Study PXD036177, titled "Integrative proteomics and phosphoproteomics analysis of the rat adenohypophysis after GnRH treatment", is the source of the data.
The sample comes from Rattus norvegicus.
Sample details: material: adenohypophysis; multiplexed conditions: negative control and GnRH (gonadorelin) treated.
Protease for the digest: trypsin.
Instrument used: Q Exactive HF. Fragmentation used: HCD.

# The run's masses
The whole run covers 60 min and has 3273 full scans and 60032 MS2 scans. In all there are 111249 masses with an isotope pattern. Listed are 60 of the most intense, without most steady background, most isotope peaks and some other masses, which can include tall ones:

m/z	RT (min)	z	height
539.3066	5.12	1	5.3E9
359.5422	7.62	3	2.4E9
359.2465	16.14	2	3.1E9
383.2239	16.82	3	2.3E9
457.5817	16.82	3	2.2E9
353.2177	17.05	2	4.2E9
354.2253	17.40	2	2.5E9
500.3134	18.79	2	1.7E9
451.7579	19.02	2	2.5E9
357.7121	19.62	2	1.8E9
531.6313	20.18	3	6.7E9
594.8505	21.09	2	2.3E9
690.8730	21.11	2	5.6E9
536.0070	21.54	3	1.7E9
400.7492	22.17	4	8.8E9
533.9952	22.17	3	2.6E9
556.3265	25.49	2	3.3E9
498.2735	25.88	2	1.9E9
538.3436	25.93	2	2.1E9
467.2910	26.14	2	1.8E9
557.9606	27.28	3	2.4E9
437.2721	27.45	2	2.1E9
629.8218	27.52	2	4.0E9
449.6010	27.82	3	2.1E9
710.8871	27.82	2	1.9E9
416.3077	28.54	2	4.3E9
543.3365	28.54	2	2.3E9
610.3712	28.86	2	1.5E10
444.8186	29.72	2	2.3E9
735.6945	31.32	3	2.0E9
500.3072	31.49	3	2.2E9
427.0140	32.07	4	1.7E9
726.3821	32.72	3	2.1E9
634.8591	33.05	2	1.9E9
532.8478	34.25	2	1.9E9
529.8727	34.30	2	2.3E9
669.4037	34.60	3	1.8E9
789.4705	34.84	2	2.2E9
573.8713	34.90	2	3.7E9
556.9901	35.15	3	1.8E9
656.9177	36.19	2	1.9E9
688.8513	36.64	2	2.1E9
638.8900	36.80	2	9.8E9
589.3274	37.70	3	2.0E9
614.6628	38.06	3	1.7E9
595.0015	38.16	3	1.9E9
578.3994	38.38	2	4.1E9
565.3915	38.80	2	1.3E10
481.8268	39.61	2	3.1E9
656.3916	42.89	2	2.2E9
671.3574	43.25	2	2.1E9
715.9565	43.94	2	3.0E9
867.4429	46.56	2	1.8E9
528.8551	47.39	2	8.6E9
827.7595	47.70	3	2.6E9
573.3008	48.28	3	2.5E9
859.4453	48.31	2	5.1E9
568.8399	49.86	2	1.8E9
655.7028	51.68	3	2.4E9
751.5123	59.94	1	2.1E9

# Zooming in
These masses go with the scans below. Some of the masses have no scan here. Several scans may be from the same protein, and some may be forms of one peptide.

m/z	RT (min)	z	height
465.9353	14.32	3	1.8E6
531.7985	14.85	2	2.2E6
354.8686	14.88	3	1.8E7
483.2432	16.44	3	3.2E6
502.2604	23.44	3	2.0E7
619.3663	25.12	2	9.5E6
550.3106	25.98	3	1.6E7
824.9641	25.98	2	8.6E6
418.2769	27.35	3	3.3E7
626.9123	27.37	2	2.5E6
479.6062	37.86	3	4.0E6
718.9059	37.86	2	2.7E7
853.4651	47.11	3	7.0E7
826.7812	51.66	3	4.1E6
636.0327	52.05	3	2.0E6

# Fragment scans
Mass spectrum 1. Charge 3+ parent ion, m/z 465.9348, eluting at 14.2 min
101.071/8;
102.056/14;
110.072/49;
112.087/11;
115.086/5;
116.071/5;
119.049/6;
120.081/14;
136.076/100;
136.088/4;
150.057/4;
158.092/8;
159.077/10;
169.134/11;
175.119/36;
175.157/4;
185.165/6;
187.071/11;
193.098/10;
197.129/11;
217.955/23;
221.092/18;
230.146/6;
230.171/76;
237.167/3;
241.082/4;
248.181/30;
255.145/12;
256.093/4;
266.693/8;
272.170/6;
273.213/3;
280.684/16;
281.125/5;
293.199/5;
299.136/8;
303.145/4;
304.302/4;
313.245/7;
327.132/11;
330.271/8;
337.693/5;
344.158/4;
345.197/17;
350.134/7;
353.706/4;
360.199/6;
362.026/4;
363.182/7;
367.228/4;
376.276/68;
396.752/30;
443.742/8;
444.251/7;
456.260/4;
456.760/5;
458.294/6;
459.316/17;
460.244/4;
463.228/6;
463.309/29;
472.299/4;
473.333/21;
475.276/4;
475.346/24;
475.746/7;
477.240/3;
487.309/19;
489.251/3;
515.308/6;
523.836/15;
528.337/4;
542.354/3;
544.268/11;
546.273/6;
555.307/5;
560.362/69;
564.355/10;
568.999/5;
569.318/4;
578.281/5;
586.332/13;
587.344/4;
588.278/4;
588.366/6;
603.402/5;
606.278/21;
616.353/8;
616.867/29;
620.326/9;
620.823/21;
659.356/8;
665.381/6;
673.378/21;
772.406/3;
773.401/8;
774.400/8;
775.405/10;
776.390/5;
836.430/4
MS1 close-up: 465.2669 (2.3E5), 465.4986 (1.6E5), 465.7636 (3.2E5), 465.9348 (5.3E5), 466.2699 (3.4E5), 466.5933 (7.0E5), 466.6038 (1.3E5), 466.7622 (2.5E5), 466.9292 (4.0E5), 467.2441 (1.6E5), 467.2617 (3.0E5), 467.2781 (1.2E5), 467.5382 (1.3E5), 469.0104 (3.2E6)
Peptide call: YGEEK[+229.1629]PSK[+229.1629], probability 99%
Protein: Thiosulfate sulfurtransferase like domain containing 3 (Tstd3, A0ABK0LHM8)
Fragment matches: 136.076 Y immonium; 230.171 whole tag; 560.362 y3; 376.276 y1; 463.309 y2; 616.867 y7++; 673.378 GEEK[+229.1629] internal; 221.092 b2; 459.316 y4++; 280.684 y3++; 523.836 y5++; 102.056 E immonium; 193.098 a2; 616.353 EEK[+229.1629] internal; 350.134 b3; 272.170 y3-NH3++; 836.430 b5; 542.354 y3-H2O

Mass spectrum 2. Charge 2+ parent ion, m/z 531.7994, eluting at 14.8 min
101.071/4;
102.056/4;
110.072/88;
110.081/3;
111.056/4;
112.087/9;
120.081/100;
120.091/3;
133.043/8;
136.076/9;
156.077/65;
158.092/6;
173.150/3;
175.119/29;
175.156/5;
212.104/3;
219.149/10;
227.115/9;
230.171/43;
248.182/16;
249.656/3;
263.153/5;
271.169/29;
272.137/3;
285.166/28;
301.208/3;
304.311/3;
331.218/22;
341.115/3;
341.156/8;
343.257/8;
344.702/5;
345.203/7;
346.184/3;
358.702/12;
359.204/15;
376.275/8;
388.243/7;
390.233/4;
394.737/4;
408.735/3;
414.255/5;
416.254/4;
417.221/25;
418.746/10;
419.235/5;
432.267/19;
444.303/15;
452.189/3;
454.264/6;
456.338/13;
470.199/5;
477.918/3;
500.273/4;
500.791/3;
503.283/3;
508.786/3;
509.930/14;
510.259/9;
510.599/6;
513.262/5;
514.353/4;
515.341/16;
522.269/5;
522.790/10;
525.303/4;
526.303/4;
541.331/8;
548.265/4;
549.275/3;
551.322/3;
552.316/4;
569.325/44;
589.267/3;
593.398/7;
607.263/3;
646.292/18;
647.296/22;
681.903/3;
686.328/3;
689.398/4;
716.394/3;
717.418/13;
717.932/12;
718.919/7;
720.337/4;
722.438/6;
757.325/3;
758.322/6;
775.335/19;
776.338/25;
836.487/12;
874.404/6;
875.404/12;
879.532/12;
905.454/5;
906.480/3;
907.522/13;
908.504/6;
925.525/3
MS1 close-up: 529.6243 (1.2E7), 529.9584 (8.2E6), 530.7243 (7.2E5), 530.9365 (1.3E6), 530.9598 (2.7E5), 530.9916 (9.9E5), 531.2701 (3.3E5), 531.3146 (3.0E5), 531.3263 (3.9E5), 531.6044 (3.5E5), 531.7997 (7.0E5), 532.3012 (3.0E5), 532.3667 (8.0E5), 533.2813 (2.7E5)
Peptide call: [+229.1629]-LIHEGGAH, probability 99%
Protein: NADPH--cytochrome P450 reductase (Por, P00388)
Fragment matches: 110.072 H immonium; 156.077 y1; 230.171 whole tag; 907.522 b7; 456.338 b2; 836.487 b6; 879.532 a7; 522.790 prec-H2O++; 418.746 b6++; 227.115 y2; 341.156 y4; 343.257 b1; 593.398 b3; 722.438 b4; 454.264 b7++; 470.199 y5; 390.233 b5++; 102.056 E immonium; 720.337 y7; 452.189 y5-H2O; 607.263 y6

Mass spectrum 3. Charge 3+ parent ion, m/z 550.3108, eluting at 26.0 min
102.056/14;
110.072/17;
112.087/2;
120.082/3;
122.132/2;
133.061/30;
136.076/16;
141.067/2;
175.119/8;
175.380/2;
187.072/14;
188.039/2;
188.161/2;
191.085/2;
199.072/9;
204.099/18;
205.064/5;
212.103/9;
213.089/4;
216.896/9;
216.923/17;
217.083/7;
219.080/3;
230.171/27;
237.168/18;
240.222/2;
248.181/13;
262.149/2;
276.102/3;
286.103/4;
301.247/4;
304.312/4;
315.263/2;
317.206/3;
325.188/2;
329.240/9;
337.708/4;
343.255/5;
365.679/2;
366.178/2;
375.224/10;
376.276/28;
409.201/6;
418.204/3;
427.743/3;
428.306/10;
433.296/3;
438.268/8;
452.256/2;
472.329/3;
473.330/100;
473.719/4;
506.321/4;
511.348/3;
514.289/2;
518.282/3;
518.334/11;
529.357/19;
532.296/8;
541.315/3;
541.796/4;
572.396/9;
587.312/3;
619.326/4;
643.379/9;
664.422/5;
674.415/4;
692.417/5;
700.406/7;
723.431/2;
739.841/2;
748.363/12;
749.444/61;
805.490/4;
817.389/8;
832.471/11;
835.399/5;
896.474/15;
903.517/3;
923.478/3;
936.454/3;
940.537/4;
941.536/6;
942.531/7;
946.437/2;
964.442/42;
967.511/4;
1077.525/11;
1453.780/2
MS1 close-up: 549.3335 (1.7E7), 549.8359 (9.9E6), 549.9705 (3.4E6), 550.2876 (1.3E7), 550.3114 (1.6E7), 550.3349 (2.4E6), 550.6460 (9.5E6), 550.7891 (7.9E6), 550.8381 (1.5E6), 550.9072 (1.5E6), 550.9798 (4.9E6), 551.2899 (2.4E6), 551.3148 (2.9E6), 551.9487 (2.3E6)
Peptide call: [+229.1629]-SSQSESEIVPK[+229.1629], probability 99%
Protein: HBS1-like protein (Hbs1l, Q6AXM7)
Fragment matches: 473.330 y2; 964.442 b7; 376.276 y1; 230.171 whole tag; 237.168 y2++; 102.056 E immonium; 748.363 b5; 1077.525 b8; 572.396 y3; 532.296 b3; 817.389 b6-H2O; 835.399 b6; 619.326 b4; 936.454 a7; 317.206 b1; 946.437 b7-H2O

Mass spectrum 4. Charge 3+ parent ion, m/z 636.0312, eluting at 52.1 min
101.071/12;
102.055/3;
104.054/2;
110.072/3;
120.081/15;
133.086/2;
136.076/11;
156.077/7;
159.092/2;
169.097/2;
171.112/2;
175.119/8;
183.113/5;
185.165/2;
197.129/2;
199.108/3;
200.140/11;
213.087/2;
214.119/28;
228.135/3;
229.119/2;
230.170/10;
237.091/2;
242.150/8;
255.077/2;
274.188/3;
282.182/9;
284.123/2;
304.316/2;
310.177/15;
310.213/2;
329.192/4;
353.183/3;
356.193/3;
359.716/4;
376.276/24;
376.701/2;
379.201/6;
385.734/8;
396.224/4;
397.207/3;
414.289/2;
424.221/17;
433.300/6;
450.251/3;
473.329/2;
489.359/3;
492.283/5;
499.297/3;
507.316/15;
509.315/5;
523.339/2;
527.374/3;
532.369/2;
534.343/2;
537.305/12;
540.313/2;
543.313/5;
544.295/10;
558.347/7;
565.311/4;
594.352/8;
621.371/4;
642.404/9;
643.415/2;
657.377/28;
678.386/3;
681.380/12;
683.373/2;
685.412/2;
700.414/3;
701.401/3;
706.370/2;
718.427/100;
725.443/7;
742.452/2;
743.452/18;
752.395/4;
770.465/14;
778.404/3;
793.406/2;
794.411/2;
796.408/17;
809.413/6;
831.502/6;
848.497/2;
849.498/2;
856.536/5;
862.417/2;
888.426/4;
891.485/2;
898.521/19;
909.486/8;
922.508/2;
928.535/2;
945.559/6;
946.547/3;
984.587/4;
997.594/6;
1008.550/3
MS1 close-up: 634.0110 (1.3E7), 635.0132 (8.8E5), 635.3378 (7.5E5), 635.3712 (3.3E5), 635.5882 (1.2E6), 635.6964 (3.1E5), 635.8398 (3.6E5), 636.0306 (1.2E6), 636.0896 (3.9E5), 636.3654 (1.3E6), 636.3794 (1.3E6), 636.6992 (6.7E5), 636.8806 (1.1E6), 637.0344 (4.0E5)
Peptide call: [+229.1629]-ANELLQVIDSSMK[+229.1629], probability 99%
Protein: Anaphase-promoting complex subunit 4 (Anapc4, A0ABK0LM14)
Fragment matches: 657.377 b4; 376.276 y1; 898.521 b6; 796.408 y5; 507.316 y2; 770.465 b5; 681.380 y4; 101.071 Q immonium; 230.170 whole tag; 544.295 b3; 909.486 y6; 594.352 y3; 997.594 b7; 778.404 y5-H2O; 1008.550 y7; 102.055 E immonium; 891.485 y6-H2O; 104.054 M immonium
Likely co-fragmented peptide: [+229.1629]-QGQYSPMAIEEQVAVIYAGVR [z=4] - 175.119 y1; 274.188 y2; 543.313 b3; 565.311 y5; 706.370 b4; 793.406 b5; 848.497 y8

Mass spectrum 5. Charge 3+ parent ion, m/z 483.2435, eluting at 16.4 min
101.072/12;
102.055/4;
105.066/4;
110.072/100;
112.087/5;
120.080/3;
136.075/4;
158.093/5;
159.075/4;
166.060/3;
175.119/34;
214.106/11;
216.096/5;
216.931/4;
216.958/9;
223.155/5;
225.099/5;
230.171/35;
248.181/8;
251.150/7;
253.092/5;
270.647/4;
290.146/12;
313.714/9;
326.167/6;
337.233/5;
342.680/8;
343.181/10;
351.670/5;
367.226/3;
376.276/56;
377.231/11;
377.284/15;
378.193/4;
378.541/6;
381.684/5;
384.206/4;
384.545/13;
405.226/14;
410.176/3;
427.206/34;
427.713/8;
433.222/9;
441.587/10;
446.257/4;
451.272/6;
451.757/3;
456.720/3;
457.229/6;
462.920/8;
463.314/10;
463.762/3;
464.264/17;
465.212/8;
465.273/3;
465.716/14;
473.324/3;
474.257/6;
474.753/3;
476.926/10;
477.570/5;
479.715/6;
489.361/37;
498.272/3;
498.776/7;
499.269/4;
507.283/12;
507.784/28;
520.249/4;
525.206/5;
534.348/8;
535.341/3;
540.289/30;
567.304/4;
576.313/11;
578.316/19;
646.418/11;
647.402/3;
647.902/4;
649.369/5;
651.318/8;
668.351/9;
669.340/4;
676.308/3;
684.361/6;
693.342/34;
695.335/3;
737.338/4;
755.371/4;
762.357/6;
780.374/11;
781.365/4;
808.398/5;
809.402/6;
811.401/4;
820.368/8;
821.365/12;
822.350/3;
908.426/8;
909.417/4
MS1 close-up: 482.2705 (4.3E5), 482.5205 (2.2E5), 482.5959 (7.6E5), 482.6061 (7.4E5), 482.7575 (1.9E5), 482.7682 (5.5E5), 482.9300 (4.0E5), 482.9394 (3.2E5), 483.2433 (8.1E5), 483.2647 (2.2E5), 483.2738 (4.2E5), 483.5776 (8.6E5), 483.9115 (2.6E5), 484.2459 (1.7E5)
Peptide call: [+229.1629]-FSNDSQLHDR, probability 99%
Protein: Ring finger protein 115 (Rnf115, D3ZB96)
Fragment matches: 110.072 H immonium; 230.171 whole tag; 427.206 y3; 693.342 b4; 175.119 y1; 540.289 y4; 578.316 b3; 464.264 b2; 101.072 Q immonium; 290.146 y2; 780.374 b5; 214.106 y3++; 668.351 y5; 651.318 y5-NH3; 908.426 b6; 762.357 b5-H2O; 326.167 y5-NH3++; 112.087 R-NH3 immonium; 158.093 y1-NH3; 477.570 prec-NH3+++; 270.647 y4++; 378.193 y6++; 755.371 y6; 446.257 b2-H2O; 120.080 F immonium; 676.308 b4-NH3; 410.176 y3-NH3

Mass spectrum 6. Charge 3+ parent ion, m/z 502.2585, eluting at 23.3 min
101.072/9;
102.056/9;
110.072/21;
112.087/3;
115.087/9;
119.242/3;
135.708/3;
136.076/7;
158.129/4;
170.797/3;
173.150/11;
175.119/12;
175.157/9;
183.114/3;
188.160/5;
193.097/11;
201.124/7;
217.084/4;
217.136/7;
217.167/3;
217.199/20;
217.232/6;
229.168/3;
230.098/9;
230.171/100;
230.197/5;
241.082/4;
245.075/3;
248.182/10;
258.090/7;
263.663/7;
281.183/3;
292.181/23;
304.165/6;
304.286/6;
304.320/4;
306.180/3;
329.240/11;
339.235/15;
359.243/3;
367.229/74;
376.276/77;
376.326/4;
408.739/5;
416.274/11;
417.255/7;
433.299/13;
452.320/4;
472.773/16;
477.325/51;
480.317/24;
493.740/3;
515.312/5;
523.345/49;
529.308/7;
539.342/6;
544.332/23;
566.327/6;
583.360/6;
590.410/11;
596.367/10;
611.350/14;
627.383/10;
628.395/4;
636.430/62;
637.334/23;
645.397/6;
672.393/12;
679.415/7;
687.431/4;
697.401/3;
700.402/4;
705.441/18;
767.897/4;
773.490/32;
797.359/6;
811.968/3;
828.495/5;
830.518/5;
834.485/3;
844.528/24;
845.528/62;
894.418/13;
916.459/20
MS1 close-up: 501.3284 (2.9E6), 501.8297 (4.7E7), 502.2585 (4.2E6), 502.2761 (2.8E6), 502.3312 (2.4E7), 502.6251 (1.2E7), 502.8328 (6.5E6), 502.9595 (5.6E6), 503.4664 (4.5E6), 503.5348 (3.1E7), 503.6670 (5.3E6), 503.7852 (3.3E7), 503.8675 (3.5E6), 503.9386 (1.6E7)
Peptide call: [+229.1629]-HPFPC[+57.0215]PTTYR, probability 95%
Protein: NADPH--cytochrome P450 reductase (Por, P00388)
Fragment matches: 230.171 whole tag; 367.229 b1; 637.334 y5; 110.072 H immonium; 339.235 a1; 611.350 b3; 894.418 y7; 175.119 y1; 136.076 Y immonium; 583.360 a3; 797.359 y6; 306.180 b3++; 112.087 R-NH3 immonium

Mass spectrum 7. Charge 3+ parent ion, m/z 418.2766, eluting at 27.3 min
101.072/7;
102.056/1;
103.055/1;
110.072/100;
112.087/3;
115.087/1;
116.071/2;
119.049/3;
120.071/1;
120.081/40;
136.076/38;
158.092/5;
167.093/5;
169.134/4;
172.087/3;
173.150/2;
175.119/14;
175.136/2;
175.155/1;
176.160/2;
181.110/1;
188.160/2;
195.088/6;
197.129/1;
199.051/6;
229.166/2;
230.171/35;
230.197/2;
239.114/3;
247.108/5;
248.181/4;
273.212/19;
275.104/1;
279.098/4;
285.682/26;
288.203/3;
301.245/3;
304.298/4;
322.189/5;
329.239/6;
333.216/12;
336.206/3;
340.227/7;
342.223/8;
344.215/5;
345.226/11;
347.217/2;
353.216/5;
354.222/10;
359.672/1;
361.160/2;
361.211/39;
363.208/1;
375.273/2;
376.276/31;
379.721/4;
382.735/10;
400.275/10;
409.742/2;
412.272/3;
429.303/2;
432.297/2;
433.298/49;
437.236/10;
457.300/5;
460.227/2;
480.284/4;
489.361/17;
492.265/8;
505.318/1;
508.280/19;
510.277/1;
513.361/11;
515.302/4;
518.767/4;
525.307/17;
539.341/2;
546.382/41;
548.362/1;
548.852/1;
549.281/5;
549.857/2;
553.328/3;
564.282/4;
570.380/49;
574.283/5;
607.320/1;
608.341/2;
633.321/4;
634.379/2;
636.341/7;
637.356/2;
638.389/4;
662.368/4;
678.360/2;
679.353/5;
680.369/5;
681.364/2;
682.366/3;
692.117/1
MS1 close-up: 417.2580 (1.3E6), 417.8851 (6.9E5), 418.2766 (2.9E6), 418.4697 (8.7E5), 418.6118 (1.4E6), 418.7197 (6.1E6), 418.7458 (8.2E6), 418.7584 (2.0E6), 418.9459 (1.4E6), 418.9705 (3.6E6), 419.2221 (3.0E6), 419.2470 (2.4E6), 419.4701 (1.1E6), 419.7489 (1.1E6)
Peptide call: [+229.1629]-VALGHGLK[+229.1629], probability 99%
Protein: FACT complex subunit SSRP1 (Ssrp1, Q04931)
Fragment matches: 110.072 H immonium; 570.380 b4; 546.382 y3; 230.171 whole tag; 376.276 y1; 489.361 y2; 513.361 b3; 354.222 b5++; 400.275 b2; 382.735 b6++; 342.223 y4++; 329.239 b1; 412.272 prec-H2O+++; 301.245 a1

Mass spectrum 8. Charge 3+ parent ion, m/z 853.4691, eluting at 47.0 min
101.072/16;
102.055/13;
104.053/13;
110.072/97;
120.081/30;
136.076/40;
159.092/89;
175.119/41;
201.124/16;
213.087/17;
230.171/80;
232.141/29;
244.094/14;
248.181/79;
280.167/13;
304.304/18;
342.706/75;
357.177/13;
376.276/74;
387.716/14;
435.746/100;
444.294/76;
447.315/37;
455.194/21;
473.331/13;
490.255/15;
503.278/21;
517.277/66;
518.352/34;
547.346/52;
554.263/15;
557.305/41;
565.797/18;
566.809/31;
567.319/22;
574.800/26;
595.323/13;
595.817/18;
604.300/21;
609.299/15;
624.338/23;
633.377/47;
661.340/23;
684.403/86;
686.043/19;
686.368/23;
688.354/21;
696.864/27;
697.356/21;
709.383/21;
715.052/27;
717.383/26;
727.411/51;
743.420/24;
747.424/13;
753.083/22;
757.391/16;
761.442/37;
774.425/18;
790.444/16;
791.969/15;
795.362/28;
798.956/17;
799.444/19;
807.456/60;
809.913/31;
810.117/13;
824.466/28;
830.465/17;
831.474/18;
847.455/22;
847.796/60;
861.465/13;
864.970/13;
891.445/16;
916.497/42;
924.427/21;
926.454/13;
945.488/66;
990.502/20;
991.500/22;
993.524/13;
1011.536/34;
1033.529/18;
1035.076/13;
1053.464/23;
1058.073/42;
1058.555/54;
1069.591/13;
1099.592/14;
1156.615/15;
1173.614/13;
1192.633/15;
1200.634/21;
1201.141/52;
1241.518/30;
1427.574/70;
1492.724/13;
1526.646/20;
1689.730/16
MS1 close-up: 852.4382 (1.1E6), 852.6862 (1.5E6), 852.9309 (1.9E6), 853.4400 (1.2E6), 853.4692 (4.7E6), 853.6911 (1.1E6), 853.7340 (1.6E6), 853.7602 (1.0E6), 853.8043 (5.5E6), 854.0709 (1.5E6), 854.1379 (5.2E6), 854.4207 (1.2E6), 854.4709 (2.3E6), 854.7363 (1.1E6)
Peptide call: [+229.1629]-MENIIDQC[+57.0215]LQK[+229.1629]PADVIGR, probability 99%
Protein: Anaphase-promoting complex subunit 4 (Anapc4, A0ABK0LM14)
Fragment matches: 230.171 whole tag; 444.294 y4; 945.488 b6; 807.456 y12++; 847.796 prec-NH3+++; 727.411 y7; 916.497 b11++; 175.119 y1; 232.141 y2; 717.383 b4; 743.420 y11++; 847.455 prec-H2O+++; 604.300 b3; 831.474 b5 isotope; 830.465 b5; 101.072 Q immonium; 490.255 b2; 1192.633 b17++; 1099.592 y17++; 1035.076 y16++; 864.970 y13++; 102.055 E immonium; 104.053 M immonium; 357.177 ENI internal; 280.167 y5++
Likely co-fragmented peptide: [+229.1629]-AFVHWYVGEGMEEGEFSEAR [z=3] - 547.346 b3; 609.299 y5; 684.403 b4; 795.362 y7; 1241.518 y11; 1427.574 y13; 1526.646 y14

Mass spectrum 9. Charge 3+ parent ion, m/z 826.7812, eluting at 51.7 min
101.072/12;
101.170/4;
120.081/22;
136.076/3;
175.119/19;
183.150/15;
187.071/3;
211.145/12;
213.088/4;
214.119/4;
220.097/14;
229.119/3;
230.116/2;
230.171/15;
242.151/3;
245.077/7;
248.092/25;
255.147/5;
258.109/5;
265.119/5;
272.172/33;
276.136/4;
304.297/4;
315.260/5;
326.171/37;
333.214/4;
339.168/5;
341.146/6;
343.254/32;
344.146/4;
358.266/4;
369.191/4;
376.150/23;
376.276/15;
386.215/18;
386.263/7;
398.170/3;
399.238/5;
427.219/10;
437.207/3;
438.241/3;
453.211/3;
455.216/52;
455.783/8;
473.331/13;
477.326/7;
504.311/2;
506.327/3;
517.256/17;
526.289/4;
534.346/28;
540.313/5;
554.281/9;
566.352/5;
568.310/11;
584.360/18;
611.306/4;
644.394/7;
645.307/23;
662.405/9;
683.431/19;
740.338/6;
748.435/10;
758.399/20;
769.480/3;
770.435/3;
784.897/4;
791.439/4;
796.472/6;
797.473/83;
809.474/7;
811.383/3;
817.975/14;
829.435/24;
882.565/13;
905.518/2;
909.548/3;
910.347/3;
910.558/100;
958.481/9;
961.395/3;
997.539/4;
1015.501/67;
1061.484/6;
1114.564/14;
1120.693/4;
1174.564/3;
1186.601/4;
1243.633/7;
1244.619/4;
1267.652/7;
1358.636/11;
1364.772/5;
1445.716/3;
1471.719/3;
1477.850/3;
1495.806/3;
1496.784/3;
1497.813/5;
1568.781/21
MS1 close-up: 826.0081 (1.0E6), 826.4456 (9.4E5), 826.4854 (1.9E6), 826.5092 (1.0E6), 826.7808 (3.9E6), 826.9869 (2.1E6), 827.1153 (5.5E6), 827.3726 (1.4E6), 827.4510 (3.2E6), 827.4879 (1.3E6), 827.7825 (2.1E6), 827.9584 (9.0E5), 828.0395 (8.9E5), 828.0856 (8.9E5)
Peptide call: [+229.1629]-IPGSVNIPLDEVGEALQMNPR, probability 99%
Protein: Thiosulfate sulfurtransferase like domain containing 3 (Tstd3, A0ABK0LHM8)
Fragment matches: 910.558 b7; 797.473 b6; 1015.501 y9; 455.216 PLDE internal; 326.171 PLD internal; 272.172 y2; 343.254 b1; 829.435 y7; 645.307 y5; 1568.781 y14; 758.399 y6; 175.119 y1; 683.431 b5; 584.360 b4; 386.215 y3; 517.256 y4; 183.150 IP-CO internal; 230.171 whole tag; 1114.564 y10; 882.565 a7; 211.145 IP internal; 101.072 Q immonium; 568.310 PGSVNI internal; 1358.636 y12; 958.481 y8; 554.281 PLDEV internal; 245.077 DE internal; 255.147 y2-NH3; 315.260 a1; 566.352 b4-H2O; 1364.772 b11; 258.109 GEA internal; 784.897 y14++; 611.306 PLDEVG internal; 369.191 y3-NH3; 214.119 VN internal; 344.146 DEV internal; 1120.693 b9; 1471.719 y13; 229.119 LD internal; 242.151 LQ internal; 187.071 GE internal; 769.480 a6

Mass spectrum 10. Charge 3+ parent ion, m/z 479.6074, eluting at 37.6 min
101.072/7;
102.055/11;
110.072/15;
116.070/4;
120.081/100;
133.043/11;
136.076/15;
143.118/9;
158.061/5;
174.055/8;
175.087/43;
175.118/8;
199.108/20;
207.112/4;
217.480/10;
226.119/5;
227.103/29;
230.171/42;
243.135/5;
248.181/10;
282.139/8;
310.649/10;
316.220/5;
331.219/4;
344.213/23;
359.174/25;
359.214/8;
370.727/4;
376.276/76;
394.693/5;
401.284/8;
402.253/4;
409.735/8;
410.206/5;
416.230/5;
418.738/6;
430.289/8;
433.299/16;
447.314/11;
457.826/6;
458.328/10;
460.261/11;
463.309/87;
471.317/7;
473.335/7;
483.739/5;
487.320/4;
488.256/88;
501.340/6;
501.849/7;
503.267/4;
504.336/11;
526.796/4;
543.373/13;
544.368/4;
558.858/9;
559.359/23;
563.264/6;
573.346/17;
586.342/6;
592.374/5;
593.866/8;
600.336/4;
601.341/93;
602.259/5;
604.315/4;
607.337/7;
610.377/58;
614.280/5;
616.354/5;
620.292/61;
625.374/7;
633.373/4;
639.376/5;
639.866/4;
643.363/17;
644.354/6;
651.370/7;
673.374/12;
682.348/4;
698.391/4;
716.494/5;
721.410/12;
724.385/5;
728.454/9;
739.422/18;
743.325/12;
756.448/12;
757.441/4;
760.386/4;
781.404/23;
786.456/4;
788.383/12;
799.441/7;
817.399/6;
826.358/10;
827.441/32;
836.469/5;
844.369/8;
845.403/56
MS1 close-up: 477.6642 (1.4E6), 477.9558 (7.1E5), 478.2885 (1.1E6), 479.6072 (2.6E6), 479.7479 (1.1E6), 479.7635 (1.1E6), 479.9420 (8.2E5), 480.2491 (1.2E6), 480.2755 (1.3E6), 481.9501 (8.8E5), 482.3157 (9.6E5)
Peptide call: [+229.1629]-EEIPEFSK[+229.1629], probability 99%
Protein: NADPH--cytochrome P450 reductase (Por, P00388)
Fragment matches: 120.081 F immonium; 601.341 b3; 488.256 b2; 463.309 y2; 376.276 y1; 610.377 y3; 230.171 whole tag; 827.441 b5; 227.103 PE internal; 199.108 PE-CO internal; 739.422 y4; 573.346 a3; 721.410 y4-H2O; 102.055 E immonium; 460.261 a2; 359.214 b1; 409.735 y5-H2O++; 799.441 a5; 418.738 y5++; 243.135 EI internal; 592.374 y3-H2O; 836.469 y5; 331.219 a1; 698.391 b4

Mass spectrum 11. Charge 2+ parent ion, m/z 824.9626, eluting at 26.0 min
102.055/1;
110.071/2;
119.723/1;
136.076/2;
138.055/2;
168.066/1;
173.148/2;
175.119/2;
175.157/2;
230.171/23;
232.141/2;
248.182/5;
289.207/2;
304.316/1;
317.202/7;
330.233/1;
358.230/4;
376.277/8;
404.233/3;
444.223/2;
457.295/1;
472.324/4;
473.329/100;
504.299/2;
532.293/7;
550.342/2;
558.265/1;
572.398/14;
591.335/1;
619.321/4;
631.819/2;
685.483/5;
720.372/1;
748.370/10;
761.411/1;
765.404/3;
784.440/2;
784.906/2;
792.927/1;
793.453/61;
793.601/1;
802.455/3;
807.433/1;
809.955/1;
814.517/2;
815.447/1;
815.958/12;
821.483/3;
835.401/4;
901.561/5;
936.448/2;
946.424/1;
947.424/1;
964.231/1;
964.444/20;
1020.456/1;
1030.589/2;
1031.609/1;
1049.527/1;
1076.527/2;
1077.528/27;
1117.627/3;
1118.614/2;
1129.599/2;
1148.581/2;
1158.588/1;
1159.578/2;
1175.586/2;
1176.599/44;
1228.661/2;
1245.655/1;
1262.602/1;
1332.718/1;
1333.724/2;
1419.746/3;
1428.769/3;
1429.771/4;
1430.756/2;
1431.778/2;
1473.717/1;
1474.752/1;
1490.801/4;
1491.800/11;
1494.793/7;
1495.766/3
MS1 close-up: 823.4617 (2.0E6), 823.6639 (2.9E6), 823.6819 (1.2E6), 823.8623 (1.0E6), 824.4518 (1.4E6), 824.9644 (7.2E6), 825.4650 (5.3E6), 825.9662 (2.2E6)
Same neutral mass as scan 3, in a different charge state and at about the same time. Recurring here: that scan's b4, b5, b6, b7, b8, y1, y2 and y3.
Peptide call: [+229.1629]-SSQSESEIVPK[+229.1629], probability 99%
Protein: HBS1-like protein (Hbs1l, Q6AXM7)
Fragment matches: 473.329 y2; 1176.599 b9; 1077.528 b8; 230.171 whole tag; 964.444 b7; 572.398 y3; 815.958 prec-H2O++; 748.370 b5; 376.277 y1; 317.202 b1; 532.293 b3; 901.561 y6; 685.483 y4; 619.321 b4; 835.401 b6; 404.233 b2; 1117.627 y8; 936.448 a7; 1228.661 y9-NH3; 814.517 y5; 504.299 a3; 1030.589 y7; 1159.578 b9-NH3; 1333.724 y10 isotope; 289.207 a1; 720.372 a5; 1049.527 a8; 1332.718 y10; 947.424 b7-NH3; 591.335 a4; 946.424 b7-H2O; 1158.588 b9-H2O; 102.055 E immonium

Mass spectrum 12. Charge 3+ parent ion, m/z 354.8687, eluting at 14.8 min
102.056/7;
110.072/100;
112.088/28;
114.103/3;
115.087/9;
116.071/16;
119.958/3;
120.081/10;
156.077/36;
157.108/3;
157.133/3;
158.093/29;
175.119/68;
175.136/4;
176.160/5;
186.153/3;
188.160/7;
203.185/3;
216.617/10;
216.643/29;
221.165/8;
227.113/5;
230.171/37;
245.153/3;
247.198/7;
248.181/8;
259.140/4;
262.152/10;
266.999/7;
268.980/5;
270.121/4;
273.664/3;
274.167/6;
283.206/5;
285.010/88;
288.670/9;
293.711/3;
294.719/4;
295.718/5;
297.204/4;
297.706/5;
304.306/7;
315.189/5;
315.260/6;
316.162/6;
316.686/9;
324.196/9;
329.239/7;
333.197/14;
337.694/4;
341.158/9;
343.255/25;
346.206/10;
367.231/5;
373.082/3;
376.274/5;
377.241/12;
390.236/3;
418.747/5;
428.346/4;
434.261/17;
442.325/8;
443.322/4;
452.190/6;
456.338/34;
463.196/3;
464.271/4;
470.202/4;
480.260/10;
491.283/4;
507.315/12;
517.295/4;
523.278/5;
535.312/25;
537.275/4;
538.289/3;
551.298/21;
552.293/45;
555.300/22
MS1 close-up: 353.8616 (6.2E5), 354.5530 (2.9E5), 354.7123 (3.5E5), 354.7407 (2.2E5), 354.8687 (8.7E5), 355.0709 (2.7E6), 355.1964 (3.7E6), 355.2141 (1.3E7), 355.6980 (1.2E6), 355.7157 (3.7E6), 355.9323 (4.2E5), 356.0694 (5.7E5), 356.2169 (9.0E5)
Same neutral mass as scan 2, at another charge and at about the same time. Shared peaks include scan 2's b1, b2, b5++, b6++, y1, y2, y4 and y5.
Peptide call: [+229.1629]-LIHEGGAH, probability 99%
Protein: NADPH--cytochrome P450 reductase (Por, P00388)
Fragment matches: 110.072 H immonium; 230.171 whole tag; 156.077 y1; 456.338 b2; 343.255 b1; 341.158 y4; 102.056 E immonium; 452.190 y5-H2O; 315.260 a1; 418.747 b6++; 227.113 y2; 297.204 b3++; 470.202 y5; 428.346 a2; 390.236 b5++

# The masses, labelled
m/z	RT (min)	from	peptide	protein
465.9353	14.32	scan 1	YGEEK[+229.1629]PSK[+229.1629]	Tstd3
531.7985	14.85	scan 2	[+229.1629]-LIHEGGAH	Por
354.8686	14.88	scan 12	[+229.1629]-LIHEGGAH	Por
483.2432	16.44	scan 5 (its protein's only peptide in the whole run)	[+229.1629]-FSNDSQLHDR	Rnf115 (rests on one peptide)
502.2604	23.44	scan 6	[+229.1629]-HPFPC[+57.0215]PTTYR	Por
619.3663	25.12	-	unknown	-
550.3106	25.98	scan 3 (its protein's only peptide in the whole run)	[+229.1629]-SSQSESEIVPK[+229.1629]	Hbs1l (rests on one peptide)
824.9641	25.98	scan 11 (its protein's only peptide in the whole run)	[+229.1629]-SSQSESEIVPK[+229.1629]	Hbs1l (rests on one peptide)
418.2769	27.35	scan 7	[+229.1629]-VALGHGLK[+229.1629]	Ssrp1
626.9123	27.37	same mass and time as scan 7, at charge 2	[+229.1629]-VALGHGLK[+229.1629]	Ssrp1
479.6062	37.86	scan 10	[+229.1629]-EEIPEFSK[+229.1629]	Por
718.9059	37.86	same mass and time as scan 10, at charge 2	[+229.1629]-EEIPEFSK[+229.1629]	Por
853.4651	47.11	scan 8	[+229.1629]-MENIIDQC[+57.0215]LQK[+229.1629]PADVIGR	Anapc4
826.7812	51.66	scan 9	[+229.1629]-IPGSVNIPLDEVGEALQMNPR	Tstd3
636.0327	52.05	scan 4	[+229.1629]-ANELLQVIDSSMK[+229.1629]	Anapc4

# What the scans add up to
- Scans 1 and 9: 2 peptides of Thiosulfate sulfurtransferase like domain containing 3 (Tstd3, A0ABK0LHM8). These scans cover residues 74-94 and 100-107 of its 174 residues.
- Scans 2, 6, 10 and 12: 3 peptides of NADPH--cytochrome P450 reductase (Por, P00388). These scans cover residues 49-56, 359-368 and 619-626 of its 678 residues.
- Scans 4 and 8: 2 peptides of Anaphase-promoting complex subunit 4 (Anapc4, A0ABK0LM14). These scans cover residues 414-426 and 543-560 of its 821 residues.